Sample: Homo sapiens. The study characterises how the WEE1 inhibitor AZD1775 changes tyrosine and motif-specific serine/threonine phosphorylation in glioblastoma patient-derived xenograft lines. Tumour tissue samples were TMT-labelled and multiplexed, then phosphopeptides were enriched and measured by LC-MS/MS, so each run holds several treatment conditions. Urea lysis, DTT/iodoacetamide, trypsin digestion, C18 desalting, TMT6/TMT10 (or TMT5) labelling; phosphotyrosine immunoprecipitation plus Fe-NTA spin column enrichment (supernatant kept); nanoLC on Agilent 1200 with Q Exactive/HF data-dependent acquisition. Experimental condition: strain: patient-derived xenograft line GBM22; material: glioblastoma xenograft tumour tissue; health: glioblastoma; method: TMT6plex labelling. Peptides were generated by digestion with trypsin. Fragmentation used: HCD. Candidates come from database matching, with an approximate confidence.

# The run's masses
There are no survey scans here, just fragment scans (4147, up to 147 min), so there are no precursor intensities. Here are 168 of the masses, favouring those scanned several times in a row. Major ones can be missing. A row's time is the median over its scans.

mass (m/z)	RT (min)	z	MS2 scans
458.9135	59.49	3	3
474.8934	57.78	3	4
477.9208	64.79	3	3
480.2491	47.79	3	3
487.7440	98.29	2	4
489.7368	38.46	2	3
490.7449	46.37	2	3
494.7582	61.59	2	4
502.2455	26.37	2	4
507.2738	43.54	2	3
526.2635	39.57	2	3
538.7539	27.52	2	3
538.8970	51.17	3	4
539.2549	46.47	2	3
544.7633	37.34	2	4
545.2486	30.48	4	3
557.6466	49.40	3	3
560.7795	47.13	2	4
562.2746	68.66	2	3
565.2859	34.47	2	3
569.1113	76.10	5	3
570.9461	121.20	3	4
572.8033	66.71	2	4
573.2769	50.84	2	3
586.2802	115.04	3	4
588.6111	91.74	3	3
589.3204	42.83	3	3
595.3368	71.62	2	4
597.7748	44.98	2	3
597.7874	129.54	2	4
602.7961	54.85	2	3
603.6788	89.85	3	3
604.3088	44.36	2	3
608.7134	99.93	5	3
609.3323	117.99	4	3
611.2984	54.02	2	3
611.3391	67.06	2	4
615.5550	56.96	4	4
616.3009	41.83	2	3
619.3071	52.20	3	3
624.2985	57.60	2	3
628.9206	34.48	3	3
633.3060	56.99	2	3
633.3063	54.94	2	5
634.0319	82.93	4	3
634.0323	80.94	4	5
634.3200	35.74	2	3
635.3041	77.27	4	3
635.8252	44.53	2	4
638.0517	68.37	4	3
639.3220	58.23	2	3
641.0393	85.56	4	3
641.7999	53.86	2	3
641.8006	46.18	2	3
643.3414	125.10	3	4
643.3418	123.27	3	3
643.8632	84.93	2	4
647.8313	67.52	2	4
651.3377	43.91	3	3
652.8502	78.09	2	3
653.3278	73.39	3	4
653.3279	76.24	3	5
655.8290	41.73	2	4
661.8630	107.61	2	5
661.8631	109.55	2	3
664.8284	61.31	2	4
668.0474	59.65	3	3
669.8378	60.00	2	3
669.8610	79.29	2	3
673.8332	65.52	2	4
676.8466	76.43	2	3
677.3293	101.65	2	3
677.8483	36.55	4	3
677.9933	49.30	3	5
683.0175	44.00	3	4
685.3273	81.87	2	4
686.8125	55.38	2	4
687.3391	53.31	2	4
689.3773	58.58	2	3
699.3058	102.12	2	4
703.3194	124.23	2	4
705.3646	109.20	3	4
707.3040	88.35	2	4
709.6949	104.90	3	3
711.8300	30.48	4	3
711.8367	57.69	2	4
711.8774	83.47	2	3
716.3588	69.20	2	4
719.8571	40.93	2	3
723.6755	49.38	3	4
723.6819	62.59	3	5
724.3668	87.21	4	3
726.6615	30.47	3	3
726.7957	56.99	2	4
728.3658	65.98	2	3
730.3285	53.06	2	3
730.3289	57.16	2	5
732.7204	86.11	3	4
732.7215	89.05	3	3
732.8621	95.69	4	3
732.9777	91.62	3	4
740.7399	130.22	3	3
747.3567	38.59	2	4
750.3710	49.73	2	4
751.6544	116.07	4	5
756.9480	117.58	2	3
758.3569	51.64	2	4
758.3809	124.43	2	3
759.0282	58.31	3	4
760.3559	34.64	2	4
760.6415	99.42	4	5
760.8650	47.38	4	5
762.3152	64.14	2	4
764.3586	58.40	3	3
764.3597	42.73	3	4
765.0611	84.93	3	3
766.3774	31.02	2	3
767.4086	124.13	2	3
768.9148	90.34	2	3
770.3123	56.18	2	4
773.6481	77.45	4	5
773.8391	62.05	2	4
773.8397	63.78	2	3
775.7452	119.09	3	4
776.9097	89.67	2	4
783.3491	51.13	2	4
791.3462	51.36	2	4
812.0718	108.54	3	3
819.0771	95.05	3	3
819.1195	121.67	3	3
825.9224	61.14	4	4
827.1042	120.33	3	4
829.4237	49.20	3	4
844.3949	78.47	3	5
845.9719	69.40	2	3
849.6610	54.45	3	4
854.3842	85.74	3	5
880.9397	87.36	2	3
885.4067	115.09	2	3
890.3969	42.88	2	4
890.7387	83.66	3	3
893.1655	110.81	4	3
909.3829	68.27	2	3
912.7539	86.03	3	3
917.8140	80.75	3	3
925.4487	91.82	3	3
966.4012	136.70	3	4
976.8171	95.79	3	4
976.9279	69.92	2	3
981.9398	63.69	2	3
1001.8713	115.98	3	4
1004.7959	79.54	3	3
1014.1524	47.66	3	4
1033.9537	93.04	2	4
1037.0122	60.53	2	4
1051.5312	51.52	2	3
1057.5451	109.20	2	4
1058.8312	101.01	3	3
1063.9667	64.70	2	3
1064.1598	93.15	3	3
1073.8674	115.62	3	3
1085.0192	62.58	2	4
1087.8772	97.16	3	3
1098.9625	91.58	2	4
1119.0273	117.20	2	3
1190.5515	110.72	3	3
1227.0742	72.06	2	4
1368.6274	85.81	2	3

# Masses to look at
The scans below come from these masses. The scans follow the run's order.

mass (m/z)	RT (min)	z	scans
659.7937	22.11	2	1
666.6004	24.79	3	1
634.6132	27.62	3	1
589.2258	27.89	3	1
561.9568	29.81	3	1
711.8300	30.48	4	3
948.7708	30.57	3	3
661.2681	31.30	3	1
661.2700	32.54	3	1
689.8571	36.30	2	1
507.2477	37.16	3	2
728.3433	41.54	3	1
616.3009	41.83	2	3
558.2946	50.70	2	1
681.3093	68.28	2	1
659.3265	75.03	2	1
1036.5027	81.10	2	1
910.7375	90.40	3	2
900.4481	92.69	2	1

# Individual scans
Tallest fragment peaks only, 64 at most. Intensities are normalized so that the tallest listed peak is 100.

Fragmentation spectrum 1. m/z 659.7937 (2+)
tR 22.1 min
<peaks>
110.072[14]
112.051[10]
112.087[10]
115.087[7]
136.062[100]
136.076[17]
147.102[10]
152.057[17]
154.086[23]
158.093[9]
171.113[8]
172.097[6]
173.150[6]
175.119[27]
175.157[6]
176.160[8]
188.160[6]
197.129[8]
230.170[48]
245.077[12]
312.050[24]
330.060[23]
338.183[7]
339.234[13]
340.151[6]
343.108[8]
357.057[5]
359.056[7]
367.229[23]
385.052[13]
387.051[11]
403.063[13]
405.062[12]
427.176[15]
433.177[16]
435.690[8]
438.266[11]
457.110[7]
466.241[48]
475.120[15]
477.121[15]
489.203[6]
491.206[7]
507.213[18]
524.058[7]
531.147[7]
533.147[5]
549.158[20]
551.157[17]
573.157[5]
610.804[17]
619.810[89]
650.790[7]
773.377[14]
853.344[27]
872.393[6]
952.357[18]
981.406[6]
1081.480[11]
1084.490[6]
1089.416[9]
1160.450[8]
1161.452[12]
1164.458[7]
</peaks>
Labelled peaks:
175.119 → y1
338.183 → y2
466.241 → y3
952.357 → y7
367.229 → b1
438.266 → b2
853.344 → b5
427.176 → b5 2+
981.406 → b6
491.206 → b6 2+
158.093 → y1-NH3
339.234 → a1
610.804 → p-H3PO4 2+
650.790 → p-H2O 2+
110.072 → immonium H
112.087 → immonium R-NH3
136.076 → immonium Y
230.170 → cleaved tag
Top candidate: [TMT6plex]-HAY[Phospho]GDQYR
Confidence: 0.99

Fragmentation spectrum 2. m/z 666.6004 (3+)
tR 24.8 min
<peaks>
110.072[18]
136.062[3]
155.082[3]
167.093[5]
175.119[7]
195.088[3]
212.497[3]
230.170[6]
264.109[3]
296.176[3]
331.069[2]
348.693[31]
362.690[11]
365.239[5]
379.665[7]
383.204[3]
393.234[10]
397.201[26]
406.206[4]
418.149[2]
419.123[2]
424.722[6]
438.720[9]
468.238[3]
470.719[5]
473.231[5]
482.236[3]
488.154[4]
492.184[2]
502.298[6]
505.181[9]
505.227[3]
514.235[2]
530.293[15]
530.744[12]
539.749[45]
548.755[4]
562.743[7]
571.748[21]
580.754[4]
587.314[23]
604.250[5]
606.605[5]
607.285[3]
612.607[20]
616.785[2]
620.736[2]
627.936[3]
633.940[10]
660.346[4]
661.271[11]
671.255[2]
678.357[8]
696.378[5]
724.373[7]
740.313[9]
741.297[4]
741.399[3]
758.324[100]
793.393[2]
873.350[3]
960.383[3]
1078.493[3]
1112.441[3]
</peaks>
Labelled peaks:
175.119 → y1
418.149 → y2
505.181 → y3
604.250 → y4
661.271 → y5
758.324 → y6
379.665 → y6 2+
873.350 → y7
960.383 → y8
393.234 → b1
530.293 → b2
587.314 → b3
724.373 → b4
362.690 → b4 2+
620.736 → b8 2+
488.154 → y3-NH3
740.313 → y6-H2O
741.297 → y6-NH3
793.393 → b5-H3PO4
397.201 → b5-H3PO4 2+
470.719 → b6-H3PO4 2+
514.235 → b7-H3PO4 2+
571.748 → b8-H3PO4 2+
365.239 → a1
502.298 → a2
696.378 → a4
633.940 → p-H3PO4 3+
155.082 → int. PG
167.093 → int. HG-CO
195.088 → int. HG
331.069 → int. SY[Phospho]
110.072 → immonium H
230.170 → cleaved tag
Top candidate: [TMT6plex]-YHGHS[Phospho]M[Oxidation]SDPGVSY[Phospho]R
Confidence: 0.99

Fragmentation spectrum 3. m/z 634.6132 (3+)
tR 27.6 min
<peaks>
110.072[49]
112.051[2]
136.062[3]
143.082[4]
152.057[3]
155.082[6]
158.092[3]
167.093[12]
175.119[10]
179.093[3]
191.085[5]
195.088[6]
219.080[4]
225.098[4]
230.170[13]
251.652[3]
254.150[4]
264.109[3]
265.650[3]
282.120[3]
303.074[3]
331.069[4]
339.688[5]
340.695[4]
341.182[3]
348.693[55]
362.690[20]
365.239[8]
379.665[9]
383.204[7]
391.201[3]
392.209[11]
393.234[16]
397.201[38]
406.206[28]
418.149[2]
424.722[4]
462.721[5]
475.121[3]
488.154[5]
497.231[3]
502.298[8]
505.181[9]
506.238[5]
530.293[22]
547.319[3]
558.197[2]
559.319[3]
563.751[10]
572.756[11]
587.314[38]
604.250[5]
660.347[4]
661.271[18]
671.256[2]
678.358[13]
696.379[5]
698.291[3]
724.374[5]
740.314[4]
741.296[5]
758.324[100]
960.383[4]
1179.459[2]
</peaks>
Compared with scan 2, this peptide measures about 95.96 Da lighter. Recurring here: scan 2's y1, y2, y3, y4, y5, y6, y6 2+ and y8. Moved by the same mass, divided by the ion's charge: scan 2's b8 2+ to 572.756.
Labelled peaks:
175.119 → y1
418.149 → y2
505.181 → y3
604.250 → y4
661.271 → y5
758.324 → y6
379.665 → y6 2+
960.383 → y8
393.234 → b1
530.293 → b2
265.650 → b2 2+
587.314 → b3
724.374 → b4
362.690 → b4 2+
406.206 → b5 2+
572.756 → b8 2+
158.092 → y1-NH3
488.154 → y3-NH3
740.314 → y6-H2O
741.296 → y6-NH3
397.201 → b5-H2O 2+
462.721 → b6-H2O 2+
506.238 → b7-H2O 2+
563.751 → b8-H2O 2+
365.239 → a1
502.298 → a2
559.319 → a3
696.379 → a4
155.082 → int. PG
167.093 → int. HG-CO
191.085 → int. SM-CO
195.088 → int. HG
219.080 → int. SM
225.098 → int. HS
254.150 → int. PGV
264.109 → int. GHS-H2O
282.120 → int. GHS
303.074 → int. SY[Phospho]-CO
331.069 → int. SY[Phospho]
341.182 → int. PGVS
110.072 → immonium H
230.170 → cleaved tag
Top candidate: [TMT6plex]-YHGHSMSDPGVSY[Phospho]R
Confidence: 0.99

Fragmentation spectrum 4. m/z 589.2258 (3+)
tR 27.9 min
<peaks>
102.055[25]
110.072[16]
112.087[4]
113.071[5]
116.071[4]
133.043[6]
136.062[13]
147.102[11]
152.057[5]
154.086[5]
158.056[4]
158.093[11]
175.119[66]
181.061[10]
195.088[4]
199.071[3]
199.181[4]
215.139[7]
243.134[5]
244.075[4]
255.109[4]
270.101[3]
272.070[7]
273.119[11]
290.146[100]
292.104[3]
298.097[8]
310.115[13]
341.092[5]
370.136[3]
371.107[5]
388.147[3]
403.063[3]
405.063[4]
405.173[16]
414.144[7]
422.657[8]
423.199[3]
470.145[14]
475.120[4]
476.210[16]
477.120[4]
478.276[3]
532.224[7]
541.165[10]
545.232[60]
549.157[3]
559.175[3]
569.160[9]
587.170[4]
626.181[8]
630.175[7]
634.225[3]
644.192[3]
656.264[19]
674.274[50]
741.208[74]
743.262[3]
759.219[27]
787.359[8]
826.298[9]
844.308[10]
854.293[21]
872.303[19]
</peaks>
Labelled peaks: no assignments
Top candidate: unidentified

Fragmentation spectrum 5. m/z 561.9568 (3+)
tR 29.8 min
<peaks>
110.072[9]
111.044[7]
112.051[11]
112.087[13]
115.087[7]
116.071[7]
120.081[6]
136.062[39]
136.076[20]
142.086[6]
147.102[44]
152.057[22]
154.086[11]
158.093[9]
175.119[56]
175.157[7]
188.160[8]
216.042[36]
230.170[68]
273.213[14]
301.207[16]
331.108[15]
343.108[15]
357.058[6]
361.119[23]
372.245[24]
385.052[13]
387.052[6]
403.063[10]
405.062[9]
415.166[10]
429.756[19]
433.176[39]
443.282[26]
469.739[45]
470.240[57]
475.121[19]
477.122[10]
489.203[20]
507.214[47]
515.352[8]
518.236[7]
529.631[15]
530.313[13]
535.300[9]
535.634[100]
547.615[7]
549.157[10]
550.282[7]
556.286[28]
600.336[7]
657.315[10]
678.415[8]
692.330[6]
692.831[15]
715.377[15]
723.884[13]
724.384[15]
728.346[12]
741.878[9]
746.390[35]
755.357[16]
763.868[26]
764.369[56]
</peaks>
Labelled peaks:
175.119 → y1
469.739 → y4 2+
692.330 → y9 2+
301.207 → b1
372.245 → b2
443.282 → b3
530.313 → b4
746.390 → b6
158.093 → y1-NH3
515.352 → y2-NH3
678.415 → y3-NH3
273.213 → a1
112.087 → immonium R-NH3
136.076 → immonium Y
216.042 → immonium Y(ph)
230.170 → cleaved tag
Top candidate: [TMT6plex]-AAASTDY[Phospho]YK[TMT6plex]R
Confidence: 0.75
Alternatives: [TMT6plex]-AAASTDYY[Phospho]K[TMT6plex]R, probability 0.25
Same sequence; the site is what is uncertain.

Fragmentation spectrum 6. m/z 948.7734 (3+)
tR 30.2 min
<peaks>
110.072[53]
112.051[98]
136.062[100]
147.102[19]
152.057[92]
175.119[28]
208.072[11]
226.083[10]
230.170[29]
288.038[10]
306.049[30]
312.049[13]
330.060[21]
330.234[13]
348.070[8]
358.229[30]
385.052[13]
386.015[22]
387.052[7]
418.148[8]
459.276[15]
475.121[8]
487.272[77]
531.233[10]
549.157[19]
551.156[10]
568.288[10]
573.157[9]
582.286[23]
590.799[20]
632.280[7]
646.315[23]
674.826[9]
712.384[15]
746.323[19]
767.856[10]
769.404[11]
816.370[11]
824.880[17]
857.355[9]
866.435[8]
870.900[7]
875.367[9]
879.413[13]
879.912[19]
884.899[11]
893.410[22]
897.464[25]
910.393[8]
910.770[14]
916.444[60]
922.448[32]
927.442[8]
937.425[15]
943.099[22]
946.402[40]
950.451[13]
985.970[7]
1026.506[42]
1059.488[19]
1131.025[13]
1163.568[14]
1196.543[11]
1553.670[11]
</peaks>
Labelled peaks:
175.119 → y1
418.148 → y2
531.233 → y3
632.280 → y4
746.323 → y5
875.367 → y6
946.402 → y7
1059.488 → y8
1196.543 → y9
1553.670 → y13
358.229 → b1
487.272 → b2
712.384 → b4
769.404 → b5
897.464 → b6
1026.506 → b7
1163.568 → b8
582.286 → b8 2+
646.315 → b9 2+
674.826 → b10 2+
767.856 → b12 2+
824.880 → b13 2+
893.410 → b14 2+
857.355 → y6-H2O
816.370 → b13-NH3 2+
884.899 → b14-NH3 2+
330.234 → a1
459.276 → a2
943.099 → p-NH3 3+
110.072 → immonium H
230.170 → cleaved tag
Top candidate: [TMT6plex]-QEPQGQEHQGGENHLAENTLY[Phospho]R
Confidence: 0.99

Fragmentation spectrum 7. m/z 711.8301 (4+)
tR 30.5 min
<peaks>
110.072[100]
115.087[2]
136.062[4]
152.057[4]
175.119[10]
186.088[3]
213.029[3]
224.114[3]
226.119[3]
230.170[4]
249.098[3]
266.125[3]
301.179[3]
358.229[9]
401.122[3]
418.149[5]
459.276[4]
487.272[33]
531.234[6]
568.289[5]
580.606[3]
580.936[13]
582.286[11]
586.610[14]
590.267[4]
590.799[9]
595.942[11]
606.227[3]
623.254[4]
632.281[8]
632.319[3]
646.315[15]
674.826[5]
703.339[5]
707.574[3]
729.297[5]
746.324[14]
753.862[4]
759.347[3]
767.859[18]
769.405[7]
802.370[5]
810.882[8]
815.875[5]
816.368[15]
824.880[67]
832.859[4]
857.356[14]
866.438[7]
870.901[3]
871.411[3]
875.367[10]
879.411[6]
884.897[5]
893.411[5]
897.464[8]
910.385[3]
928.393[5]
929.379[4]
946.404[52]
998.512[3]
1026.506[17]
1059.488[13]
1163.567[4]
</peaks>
Same neutral mass as scan 6, in a different charge state and at about the same time. Shared peaks include that scan's y1, y2, y3, y4, y5, y6, y7 and y8.
Labelled peaks:
175.119 → y1
418.149 → y2
531.234 → y3
632.281 → y4
746.324 → y5
875.367 → y6
946.404 → y7
1059.488 → y8
358.229 → b1
487.272 → b2
769.405 → b5
897.464 → b6
1026.506 → b7
1163.567 → b8
582.286 → b8 2+
646.315 → b9 2+
674.826 → b10 2+
703.339 → b11 2+
767.859 → b12 2+
824.880 → b13 2+
893.411 → b14 2+
595.942 → b14 3+
401.122 → y2-NH3
729.297 → y5-NH3
857.356 → y6-H2O
928.393 → y7-H2O
929.379 → y7-NH3
590.267 → y9-NH3 2+
832.859 → y14-NH3 2+
759.347 → b12-NH3 2+
815.875 → b13-H2O 2+
816.368 → b13-NH3 2+
884.897 → b14-NH3 2+
459.276 → a2
998.512 → a7
707.574 → p-NH3 4+
186.088 → int. QG
226.119 → int. PQ
266.125 → int. HQ
110.072 → immonium H
230.170 → cleaved tag
Top candidate: [TMT6plex]-QEPQGQEHQGGENHLAENTLY[Phospho]R
Confidence: 0.99

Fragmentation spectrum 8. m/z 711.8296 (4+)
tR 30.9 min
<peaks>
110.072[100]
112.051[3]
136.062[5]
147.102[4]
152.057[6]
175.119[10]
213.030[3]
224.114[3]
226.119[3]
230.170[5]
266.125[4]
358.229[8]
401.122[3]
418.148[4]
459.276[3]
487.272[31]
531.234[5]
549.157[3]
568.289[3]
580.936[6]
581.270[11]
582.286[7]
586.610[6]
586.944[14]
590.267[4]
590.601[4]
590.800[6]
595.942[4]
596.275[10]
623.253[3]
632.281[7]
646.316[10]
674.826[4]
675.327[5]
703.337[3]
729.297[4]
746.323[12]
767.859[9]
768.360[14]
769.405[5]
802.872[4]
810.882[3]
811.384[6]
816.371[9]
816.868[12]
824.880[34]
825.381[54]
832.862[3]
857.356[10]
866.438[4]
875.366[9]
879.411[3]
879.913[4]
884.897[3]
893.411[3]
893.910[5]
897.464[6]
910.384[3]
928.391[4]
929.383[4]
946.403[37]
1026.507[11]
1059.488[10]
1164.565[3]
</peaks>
The same precursor as scan 7 and at about the same time. Recurring here: that scan's y1, y2, y3, y4, y5, y6, y7 and y8.
Labelled peaks:
175.119 → y1
418.148 → y2
531.234 → y3
632.281 → y4
746.323 → y5
875.366 → y6
946.403 → y7
1059.488 → y8
358.229 → b1
487.272 → b2
769.405 → b5
897.464 → b6
1026.507 → b7
582.286 → b8 2+
646.316 → b9 2+
674.826 → b10 2+
703.337 → b11 2+
767.859 → b12 2+
824.880 → b13 2+
893.411 → b14 2+
595.942 → b14 3+
401.122 → y2-NH3
729.297 → y5-NH3
857.356 → y6-H2O
928.391 → y7-H2O
929.383 → y7-NH3
590.267 → y9-NH3 2+
832.862 → y14-NH3 2+
816.371 → b13-NH3 2+
884.897 → b14-NH3 2+
459.276 → a2
226.119 → int. PQ
266.125 → int. HQ
110.072 → immonium H
230.170 → cleaved tag
675.327 → b10 2+ M+1
768.360 → b12 2+ M+1
816.868 → b13-NH3 2+ M+1
825.381 → b13 2+ M+1
893.910 → b14 2+ M+1
Top candidate: [TMT6plex]-QEPQGQEHQGGENHLAENTLY[Phospho]R
Confidence: 0.99

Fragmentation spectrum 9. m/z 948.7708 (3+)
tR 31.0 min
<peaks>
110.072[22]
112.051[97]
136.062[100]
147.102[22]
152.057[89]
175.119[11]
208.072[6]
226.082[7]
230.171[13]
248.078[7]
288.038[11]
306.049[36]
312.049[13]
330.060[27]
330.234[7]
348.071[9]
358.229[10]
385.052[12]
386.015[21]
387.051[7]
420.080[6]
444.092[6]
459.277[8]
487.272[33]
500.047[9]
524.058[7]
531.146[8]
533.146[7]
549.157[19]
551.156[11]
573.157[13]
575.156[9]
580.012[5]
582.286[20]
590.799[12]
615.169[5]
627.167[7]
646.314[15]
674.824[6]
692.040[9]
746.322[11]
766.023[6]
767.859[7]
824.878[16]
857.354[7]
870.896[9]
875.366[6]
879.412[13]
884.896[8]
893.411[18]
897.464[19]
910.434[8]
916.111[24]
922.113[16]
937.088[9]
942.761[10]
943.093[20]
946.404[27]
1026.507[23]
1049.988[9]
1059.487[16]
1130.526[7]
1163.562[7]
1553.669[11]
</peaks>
The same neutral mass as scan 7, in a different charge state. The peaks in common include scan 7's b12 2+, b13 2+, b14 2+, y1, y5, y6, y7 and y8.
Labelled peaks:
175.119 → y1
746.322 → y5
875.366 → y6
946.404 → y7
1059.487 → y8
1553.669 → y13
358.229 → b1
487.272 → b2
897.464 → b6
1026.507 → b7
1163.562 → b8
582.286 → b8 2+
646.314 → b9 2+
674.824 → b10 2+
767.859 → b12 2+
824.878 → b13 2+
893.411 → b14 2+
1049.988 → b17 2+
857.354 → y6-H2O
884.896 → b14-NH3 2+
330.234 → a1
459.277 → a2
916.111 → p-H3PO4 3+
942.761 → p-H2O 3+
943.093 → p-NH3 3+
110.072 → immonium H
230.171 → cleaved tag
Top candidate: [TMT6plex]-QEPQGQEHQGGENHLAENTLY[Phospho]R
Confidence: 0.99

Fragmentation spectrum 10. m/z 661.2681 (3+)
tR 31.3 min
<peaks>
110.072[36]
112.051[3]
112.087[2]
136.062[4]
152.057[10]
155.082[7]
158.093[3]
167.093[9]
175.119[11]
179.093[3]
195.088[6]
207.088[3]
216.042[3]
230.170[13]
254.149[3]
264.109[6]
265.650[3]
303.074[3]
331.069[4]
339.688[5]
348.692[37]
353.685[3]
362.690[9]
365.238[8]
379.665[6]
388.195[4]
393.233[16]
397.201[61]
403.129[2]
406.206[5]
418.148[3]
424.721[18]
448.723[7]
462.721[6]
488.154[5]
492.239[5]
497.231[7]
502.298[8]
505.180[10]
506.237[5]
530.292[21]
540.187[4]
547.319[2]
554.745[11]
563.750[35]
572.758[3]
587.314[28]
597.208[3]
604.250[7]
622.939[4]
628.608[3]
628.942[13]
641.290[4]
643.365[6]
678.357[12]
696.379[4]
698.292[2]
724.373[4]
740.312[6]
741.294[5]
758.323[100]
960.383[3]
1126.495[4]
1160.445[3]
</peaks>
Relative to scan 3, this peptide measures about 79.96 Da heavier. Shared peaks include scan 3's b4 2+, y1, y2, y3, y4, y6, y6 2+ and y8.
Labelled peaks:
175.119 → y1
418.148 → y2
505.180 → y3
604.250 → y4
758.323 → y6
379.665 → y6 2+
960.383 → y8
393.233 → b1
530.292 → b2
265.650 → b2 2+
587.314 → b3
724.373 → b4
362.690 → b4 2+
158.093 → y1-NH3
488.154 → y3-NH3
740.312 → y6-H2O
741.294 → y6-NH3
1160.445 → y10-H3PO4
353.685 → b4-H2O 2+
397.201 → b5-H3PO4 2+
462.721 → b6-H3PO4 2+
506.237 → b7-H3PO4 2+
1126.495 → b8-H3PO4
563.750 → b8-H3PO4 2+
365.238 → a1
502.298 → a2
696.379 → a4
628.608 → p-H3PO4 3+
155.082 → int. PG
167.093 → int. HG-CO
195.088 → int. HG
254.149 → int. PGV
303.074 → int. SY[Phospho]-CO
331.069 → int. SY[Phospho]
110.072 → immonium H
112.087 → immonium R-NH3
216.042 → immonium Y(ph)
230.170 → cleaved tag
Top candidate: [TMT6plex]-YHGHS[Phospho]MSDPGVSY[Phospho]R
Confidence: 0.98

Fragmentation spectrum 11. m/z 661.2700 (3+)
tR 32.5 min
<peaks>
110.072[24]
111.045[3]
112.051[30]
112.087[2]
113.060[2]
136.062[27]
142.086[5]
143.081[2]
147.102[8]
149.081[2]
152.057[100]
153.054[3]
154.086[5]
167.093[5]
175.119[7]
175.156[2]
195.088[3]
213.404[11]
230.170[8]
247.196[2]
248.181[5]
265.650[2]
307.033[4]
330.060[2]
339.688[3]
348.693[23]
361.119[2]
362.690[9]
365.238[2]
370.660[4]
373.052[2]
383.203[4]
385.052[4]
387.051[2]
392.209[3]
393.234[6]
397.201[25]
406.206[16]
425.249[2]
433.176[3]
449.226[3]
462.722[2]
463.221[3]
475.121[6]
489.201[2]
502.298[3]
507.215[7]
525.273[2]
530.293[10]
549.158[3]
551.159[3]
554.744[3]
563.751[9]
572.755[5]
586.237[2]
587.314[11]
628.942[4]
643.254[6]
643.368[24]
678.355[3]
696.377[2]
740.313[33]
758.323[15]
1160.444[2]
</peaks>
The same precursor as scan 10. A modification may sit on another residue here, which would move the fragments between the two sites. Shared peaks include that scan's b1, b2, b2 2+, b3, b4 2+ and y1.
Labelled peaks:
175.119 → y1
393.234 → b1
530.293 → b2
265.650 → b2 2+
587.314 → b3
362.690 → b4 2+
406.206 → b5 2+
572.755 → b8 2+
586.237 → y4-H3PO4
643.254 → y5-H3PO4
740.313 → y6-H3PO4
370.660 → y6-H3PO4 2+
1160.444 → y10-H3PO4
397.201 → b5-H2O 2+
462.722 → b6-H2O 2+
563.751 → b8-H2O 2+
365.238 → a1
502.298 → a2
110.072 → immonium H
112.087 → immonium R-NH3
230.170 → cleaved tag
463.221 → b6-H2O 2+ M+1
Top candidate: [TMT6plex]-YHGHSMSDPGVS[Phospho]Y[Phospho]R
Confidence: 0.85
Alternatives: [TMT6plex]-YHGHS[Phospho]MSDPGVSY[Phospho]R, probability 0.10
Same sequence; the site is what is uncertain.

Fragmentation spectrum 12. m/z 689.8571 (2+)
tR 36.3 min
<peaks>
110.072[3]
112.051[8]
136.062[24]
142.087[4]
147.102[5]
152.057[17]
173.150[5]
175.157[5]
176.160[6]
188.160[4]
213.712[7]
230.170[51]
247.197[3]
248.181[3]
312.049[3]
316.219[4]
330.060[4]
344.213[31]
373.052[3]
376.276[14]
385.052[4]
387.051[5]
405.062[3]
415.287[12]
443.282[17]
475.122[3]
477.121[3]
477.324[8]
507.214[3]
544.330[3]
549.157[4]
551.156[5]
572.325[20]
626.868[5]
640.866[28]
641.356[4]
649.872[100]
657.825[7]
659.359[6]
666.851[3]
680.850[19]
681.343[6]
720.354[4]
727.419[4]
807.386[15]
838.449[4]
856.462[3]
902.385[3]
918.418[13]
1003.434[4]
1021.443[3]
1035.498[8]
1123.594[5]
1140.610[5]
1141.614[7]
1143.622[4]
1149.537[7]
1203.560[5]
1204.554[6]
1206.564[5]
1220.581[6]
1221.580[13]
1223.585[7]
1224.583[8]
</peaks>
Labelled peaks:
376.276 → y1
477.324 → y2
720.354 → y3
807.386 → y4
1035.498 → y6
344.213 → b1
443.282 → b2
572.325 → b3
659.359 → b4
902.385 → b5
1003.434 → b6
918.418 → y5-H2O
316.219 → a1
415.287 → a2
544.330 → a3
640.866 → p-H3PO4 2+
680.850 → p-H2O 2+
681.343 → p-NH3 2+
230.170 → cleaved tag
Top candidate: [TMT6plex]-NVESY[Phospho]TK[TMT6plex]
Confidence: 0.99

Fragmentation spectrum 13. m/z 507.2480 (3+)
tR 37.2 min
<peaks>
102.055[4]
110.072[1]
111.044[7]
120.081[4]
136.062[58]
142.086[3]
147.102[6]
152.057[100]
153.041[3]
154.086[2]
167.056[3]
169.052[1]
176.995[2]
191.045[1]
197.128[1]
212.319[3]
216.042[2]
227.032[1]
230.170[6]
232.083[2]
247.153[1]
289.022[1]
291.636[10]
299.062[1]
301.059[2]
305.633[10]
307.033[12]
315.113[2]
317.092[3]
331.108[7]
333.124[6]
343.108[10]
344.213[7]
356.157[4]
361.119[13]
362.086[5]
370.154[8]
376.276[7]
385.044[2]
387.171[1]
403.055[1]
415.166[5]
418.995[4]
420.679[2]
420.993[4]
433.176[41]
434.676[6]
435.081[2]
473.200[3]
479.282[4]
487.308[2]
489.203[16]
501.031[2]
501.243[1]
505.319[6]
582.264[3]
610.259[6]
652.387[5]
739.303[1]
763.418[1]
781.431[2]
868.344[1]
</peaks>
Labelled peaks:
376.276 → y1
505.319 → y2
652.387 → y3
781.431 → y4
473.200 → b1
610.259 → b2
305.633 → b2 2+
739.303 → b3
370.154 → b3 2+
868.344 → b4
434.676 → b4 2+
487.308 → y2-H2O
763.418 → y4-H2O
582.264 → a2
501.243 → p-H2O 3+
102.055 → immonium E
110.072 → immonium H
120.081 → immonium F
216.042 → immonium Y(ph)
230.170 → cleaved tag
Top candidate: [TMT6plex]-Y[Phospho]HEEFEK[TMT6plex]
Confidence: 0.99

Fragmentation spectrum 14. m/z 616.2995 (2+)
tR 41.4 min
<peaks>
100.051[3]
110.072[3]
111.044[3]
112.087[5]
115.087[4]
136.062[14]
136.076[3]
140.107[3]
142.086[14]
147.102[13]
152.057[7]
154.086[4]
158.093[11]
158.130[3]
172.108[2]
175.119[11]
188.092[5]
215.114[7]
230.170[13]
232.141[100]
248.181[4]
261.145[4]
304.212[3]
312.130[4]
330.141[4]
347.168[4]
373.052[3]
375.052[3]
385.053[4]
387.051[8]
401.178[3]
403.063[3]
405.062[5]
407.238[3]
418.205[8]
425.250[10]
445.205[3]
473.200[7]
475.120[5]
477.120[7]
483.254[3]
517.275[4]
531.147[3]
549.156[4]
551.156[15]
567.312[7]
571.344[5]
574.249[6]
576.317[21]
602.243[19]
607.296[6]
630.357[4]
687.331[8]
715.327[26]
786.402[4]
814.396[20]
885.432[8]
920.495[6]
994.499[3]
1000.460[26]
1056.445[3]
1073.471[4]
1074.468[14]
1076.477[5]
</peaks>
Labelled peaks:
175.119 → y1
232.141 → y2
347.168 → y3
418.205 → y4
517.275 → y5
630.357 → y6
473.200 → b1
602.243 → b2
715.327 → b3
814.396 → b4
885.432 → b5
1000.460 → b6
158.093 → y1-NH3
215.114 → y2-NH3
330.141 → y3-NH3
401.178 → y4-NH3
445.205 → a1
574.249 → a2
687.331 → a3
786.402 → a4
567.312 → p-H3PO4 2+
607.296 → p-H2O 2+
112.087 → immonium R-NH3
136.076 → immonium Y
230.170 → cleaved tag
Top candidate: [TMT6plex]-Y[Phospho]EIVADGR
Confidence: 0.99

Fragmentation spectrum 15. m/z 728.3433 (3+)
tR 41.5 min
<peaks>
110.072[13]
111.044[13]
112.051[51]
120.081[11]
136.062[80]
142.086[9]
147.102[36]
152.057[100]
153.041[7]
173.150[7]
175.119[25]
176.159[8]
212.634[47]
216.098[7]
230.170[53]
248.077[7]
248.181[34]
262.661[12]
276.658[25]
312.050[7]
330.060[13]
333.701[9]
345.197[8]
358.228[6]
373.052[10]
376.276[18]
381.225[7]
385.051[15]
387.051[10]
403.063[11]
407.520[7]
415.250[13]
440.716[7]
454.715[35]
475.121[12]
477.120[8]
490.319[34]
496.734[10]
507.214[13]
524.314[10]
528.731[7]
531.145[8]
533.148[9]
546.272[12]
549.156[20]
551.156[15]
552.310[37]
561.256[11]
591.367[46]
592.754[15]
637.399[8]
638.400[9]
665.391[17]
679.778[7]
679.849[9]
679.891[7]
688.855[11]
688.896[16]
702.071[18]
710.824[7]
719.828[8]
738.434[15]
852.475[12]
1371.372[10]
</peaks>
Labelled peaks:
376.276 → y1
490.319 → y2
591.367 → y3
738.434 → y4
852.475 → y5
358.228 → b1
415.250 → b2
552.310 → b3
276.658 → b3 2+
665.391 → b4
454.715 → b5 2+
592.754 → b7 2+
524.314 → a3
637.399 → a4
110.072 → immonium H
120.081 → immonium F
230.170 → cleaved tag
Top candidate: [TMT6plex]-QGHIY[Phospho]M[Oxidation]EM[Oxidation]NFTNK[TMT6plex]
Confidence: 0.99

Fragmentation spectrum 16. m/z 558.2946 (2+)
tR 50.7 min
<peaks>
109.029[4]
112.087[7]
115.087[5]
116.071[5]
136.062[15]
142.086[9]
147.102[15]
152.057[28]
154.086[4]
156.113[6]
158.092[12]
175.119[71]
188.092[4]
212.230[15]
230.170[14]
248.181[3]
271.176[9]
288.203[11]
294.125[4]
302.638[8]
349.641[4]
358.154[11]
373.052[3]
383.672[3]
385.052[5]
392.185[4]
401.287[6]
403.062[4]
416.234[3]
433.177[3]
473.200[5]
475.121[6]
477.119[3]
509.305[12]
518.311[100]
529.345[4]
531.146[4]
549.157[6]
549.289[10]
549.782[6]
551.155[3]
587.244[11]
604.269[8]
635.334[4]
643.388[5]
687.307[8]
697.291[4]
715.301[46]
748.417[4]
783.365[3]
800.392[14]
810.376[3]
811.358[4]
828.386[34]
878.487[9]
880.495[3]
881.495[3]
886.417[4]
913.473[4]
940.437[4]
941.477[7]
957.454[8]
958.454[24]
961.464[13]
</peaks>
Labelled peaks: no assignments
Top candidate: no confident match

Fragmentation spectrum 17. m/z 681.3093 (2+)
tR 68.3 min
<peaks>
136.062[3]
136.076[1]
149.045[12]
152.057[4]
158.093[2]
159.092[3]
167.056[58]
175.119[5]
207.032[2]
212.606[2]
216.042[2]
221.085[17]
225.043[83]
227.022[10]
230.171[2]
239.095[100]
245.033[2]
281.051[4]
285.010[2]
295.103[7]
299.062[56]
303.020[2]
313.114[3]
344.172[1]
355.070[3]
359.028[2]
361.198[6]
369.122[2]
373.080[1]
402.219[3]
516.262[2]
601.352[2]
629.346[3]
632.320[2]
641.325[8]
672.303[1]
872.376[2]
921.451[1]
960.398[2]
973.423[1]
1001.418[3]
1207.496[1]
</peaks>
Labelled peaks:
175.119 → y1
361.198 → y2
960.398 → y6
402.219 → b2
516.262 → b3
629.346 → b4
872.376 → b5
1001.418 → b6
158.093 → y1-NH3
344.172 → y2-NH3
601.352 → a4
973.423 → a6
632.320 → p-H3PO4 2+
672.303 → p-H2O 2+
136.076 → immonium Y
159.092 → immonium W
216.042 → immonium Y(ph)
230.171 → cleaved tag
Top candidate: [TMT6plex]-GDNIY[Phospho]EWR
Confidence: 0.90

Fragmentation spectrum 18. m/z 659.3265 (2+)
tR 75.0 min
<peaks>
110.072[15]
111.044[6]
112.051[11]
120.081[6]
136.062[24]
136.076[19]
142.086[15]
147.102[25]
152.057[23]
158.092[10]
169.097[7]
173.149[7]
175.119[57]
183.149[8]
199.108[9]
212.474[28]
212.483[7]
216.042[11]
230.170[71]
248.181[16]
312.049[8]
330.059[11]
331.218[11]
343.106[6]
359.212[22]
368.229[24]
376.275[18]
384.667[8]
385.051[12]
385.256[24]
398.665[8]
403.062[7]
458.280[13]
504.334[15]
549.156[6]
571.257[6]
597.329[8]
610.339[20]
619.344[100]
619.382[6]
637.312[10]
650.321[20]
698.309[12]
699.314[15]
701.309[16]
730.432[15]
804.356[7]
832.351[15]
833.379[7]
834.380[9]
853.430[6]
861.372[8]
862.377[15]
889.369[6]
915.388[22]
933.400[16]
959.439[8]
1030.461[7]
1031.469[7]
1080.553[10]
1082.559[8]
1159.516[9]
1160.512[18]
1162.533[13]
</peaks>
Labelled peaks:
175.119 → y1
385.256 → y3
959.439 → y7
359.212 → b1
458.280 → b2
701.309 → b3
832.351 → b4
933.400 → b5
1030.461 → b6
158.092 → y1-NH3
368.229 → y3-NH3
915.388 → b5-H2O
331.218 → a1
804.356 → a4
610.339 → p-H3PO4 2+
650.321 → p-H2O 2+
136.076 → immonium Y
216.042 → immonium Y(ph)
230.170 → cleaved tag
1031.469 → b6 M+1
Top candidate: [TMT6plex]-EVY[Phospho]MTPLR
Confidence: 0.99

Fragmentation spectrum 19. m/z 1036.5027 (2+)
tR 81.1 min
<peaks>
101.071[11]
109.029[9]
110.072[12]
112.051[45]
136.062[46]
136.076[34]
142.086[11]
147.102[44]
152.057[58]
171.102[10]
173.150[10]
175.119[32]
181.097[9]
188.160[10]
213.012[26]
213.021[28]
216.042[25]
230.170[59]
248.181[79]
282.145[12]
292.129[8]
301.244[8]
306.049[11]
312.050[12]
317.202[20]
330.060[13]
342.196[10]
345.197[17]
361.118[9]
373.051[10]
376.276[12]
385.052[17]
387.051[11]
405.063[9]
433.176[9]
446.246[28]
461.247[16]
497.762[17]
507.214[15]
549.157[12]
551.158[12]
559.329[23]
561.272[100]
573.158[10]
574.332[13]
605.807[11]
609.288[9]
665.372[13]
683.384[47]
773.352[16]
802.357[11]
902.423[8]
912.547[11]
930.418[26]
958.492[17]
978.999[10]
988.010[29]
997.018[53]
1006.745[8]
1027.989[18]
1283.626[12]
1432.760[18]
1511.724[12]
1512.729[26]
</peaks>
Labelled peaks:
175.119 → y1
461.247 → y4
574.332 → y5
1511.724 → y12
317.202 → b1
446.246 → b2
561.272 → b3
773.352 → b5
1027.989 → p-NH3 2+
101.071 → immonium Q
136.076 → immonium Y
216.042 → immonium Y(ph)
230.170 → cleaved tag
Top candidate: [TMT6plex]-SEDPDQQY[Phospho]LILNTAR
Confidence: 0.99

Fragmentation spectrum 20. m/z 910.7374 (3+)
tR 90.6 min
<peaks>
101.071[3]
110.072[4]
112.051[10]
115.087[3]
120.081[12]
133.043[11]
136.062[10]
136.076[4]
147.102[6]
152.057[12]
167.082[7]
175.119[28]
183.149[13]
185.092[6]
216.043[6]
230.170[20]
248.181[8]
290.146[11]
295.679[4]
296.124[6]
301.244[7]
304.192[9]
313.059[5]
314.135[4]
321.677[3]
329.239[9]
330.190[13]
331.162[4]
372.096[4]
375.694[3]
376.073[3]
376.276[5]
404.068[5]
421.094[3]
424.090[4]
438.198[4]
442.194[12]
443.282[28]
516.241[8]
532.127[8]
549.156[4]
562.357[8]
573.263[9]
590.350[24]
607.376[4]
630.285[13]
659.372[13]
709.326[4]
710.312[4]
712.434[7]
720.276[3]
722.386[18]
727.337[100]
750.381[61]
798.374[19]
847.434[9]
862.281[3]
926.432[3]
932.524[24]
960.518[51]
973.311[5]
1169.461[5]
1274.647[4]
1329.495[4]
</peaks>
Labelled peaks:
175.119 → y1
290.146 → y2
516.241 → y4
573.263 → y5
630.285 → y6
727.337 → y7
798.374 → y8
926.432 → y9
1169.461 → y10
1329.495 → y11
329.239 → b1
443.282 → b2
590.350 → b3
750.381 → b4
847.434 → b5
960.518 → b6
709.326 → y7-H2O
710.312 → y7-NH3
720.276 → y12-H2O 2+
301.244 → a1
562.357 → a3
722.386 → a4
932.524 → a6
167.082 → int. PS-H2O
185.092 → int. PS
296.124 → int. PSE-H2O
314.135 → int. PSE
372.096 → int. Y[Phospho]Q
376.073 → int. C[Carbamidomethyl]Y[Phospho]-CO
404.068 → int. C[Carbamidomethyl]Y[Phospho]
438.198 → int. PGGPE
442.194 → int. PSEQ
532.127 → int. QC[Carbamidomethyl]Y[Phospho]
101.071 → immonium Q
120.081 → immonium F
133.043 → immonium C(cam)
136.076 → immonium Y
216.043 → immonium Y(ph)
230.170 → cleaved tag
Top candidate: [TMT6plex]-VNFC[Carbamidomethyl]PLPSEQC[Carbamidomethyl]Y[Phospho]QAPGGPEDR
Confidence: 0.99

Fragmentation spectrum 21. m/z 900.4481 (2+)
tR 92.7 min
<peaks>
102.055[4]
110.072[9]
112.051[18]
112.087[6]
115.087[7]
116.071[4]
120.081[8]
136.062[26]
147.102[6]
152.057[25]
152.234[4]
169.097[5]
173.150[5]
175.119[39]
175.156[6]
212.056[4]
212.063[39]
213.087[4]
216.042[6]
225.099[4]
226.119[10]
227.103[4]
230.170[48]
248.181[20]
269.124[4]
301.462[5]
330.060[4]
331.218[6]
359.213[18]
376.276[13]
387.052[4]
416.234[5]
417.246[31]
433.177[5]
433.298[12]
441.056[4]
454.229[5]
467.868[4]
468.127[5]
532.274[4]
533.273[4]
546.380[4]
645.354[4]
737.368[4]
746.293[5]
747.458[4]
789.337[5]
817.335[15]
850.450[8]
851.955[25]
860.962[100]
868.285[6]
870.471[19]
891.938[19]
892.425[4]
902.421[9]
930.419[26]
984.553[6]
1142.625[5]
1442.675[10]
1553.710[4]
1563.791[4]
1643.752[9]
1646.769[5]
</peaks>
Labelled peaks:
175.119 → y1
417.246 → y3
532.274 → y4
645.354 → y5
870.471 → y7
359.213 → b1
416.234 → b2
746.293 → b4
817.335 → b5
930.419 → b6
331.218 → a1
789.337 → a5
902.421 → a6
891.938 → p-NH3 2+
454.229 → int. PQLD
102.055 → immonium E
112.087 → immonium R-NH3
216.042 → immonium Y(ph)
230.170 → cleaved tag
Top candidate: [TMT6plex]-EGY[Phospho]SALPQLDIER
Confidence: 0.99

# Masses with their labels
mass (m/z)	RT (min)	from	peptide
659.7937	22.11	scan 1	[TMT6plex]-HAY[Phospho]GDQYR
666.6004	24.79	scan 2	[TMT6plex]-YHGHS[Phospho]M[Oxidation]SDPGVSY[Phospho]R
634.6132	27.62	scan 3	[TMT6plex]-YHGHSMSDPGVSY[Phospho]R
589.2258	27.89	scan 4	no label
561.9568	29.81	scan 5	[TMT6plex]-AAASTDY[Phospho]YK[TMT6plex]R (site uncertain)
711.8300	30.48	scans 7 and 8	[TMT6plex]-QEPQGQEHQGGENHLAENTLY[Phospho]R
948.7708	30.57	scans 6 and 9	[TMT6plex]-QEPQGQEHQGGENHLAENTLY[Phospho]R
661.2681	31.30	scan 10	[TMT6plex]-YHGHS[Phospho]MSDPGVSY[Phospho]R
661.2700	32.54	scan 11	[TMT6plex]-YHGHSMSDPGVS[Phospho]Y[Phospho]R (site uncertain)
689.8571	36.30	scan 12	[TMT6plex]-NVESY[Phospho]TK[TMT6plex]
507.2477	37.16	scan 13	[TMT6plex]-Y[Phospho]HEEFEK[TMT6plex]
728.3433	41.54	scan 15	[TMT6plex]-QGHIY[Phospho]M[Oxidation]EM[Oxidation]NFTNK[TMT6plex]
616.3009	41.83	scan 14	[TMT6plex]-Y[Phospho]EIVADGR
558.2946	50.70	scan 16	no label
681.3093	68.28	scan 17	[TMT6plex]-GDNIY[Phospho]EWR
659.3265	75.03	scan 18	[TMT6plex]-EVY[Phospho]MTPLR
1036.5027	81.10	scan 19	[TMT6plex]-SEDPDQQY[Phospho]LILNTAR
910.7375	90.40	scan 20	[TMT6plex]-VNFC[Carbamidomethyl]PLPSEQC[Carbamidomethyl]Y[Phospho]QAPGGPEDR
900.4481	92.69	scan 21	[TMT6plex]-EGY[Phospho]SALPQLDIER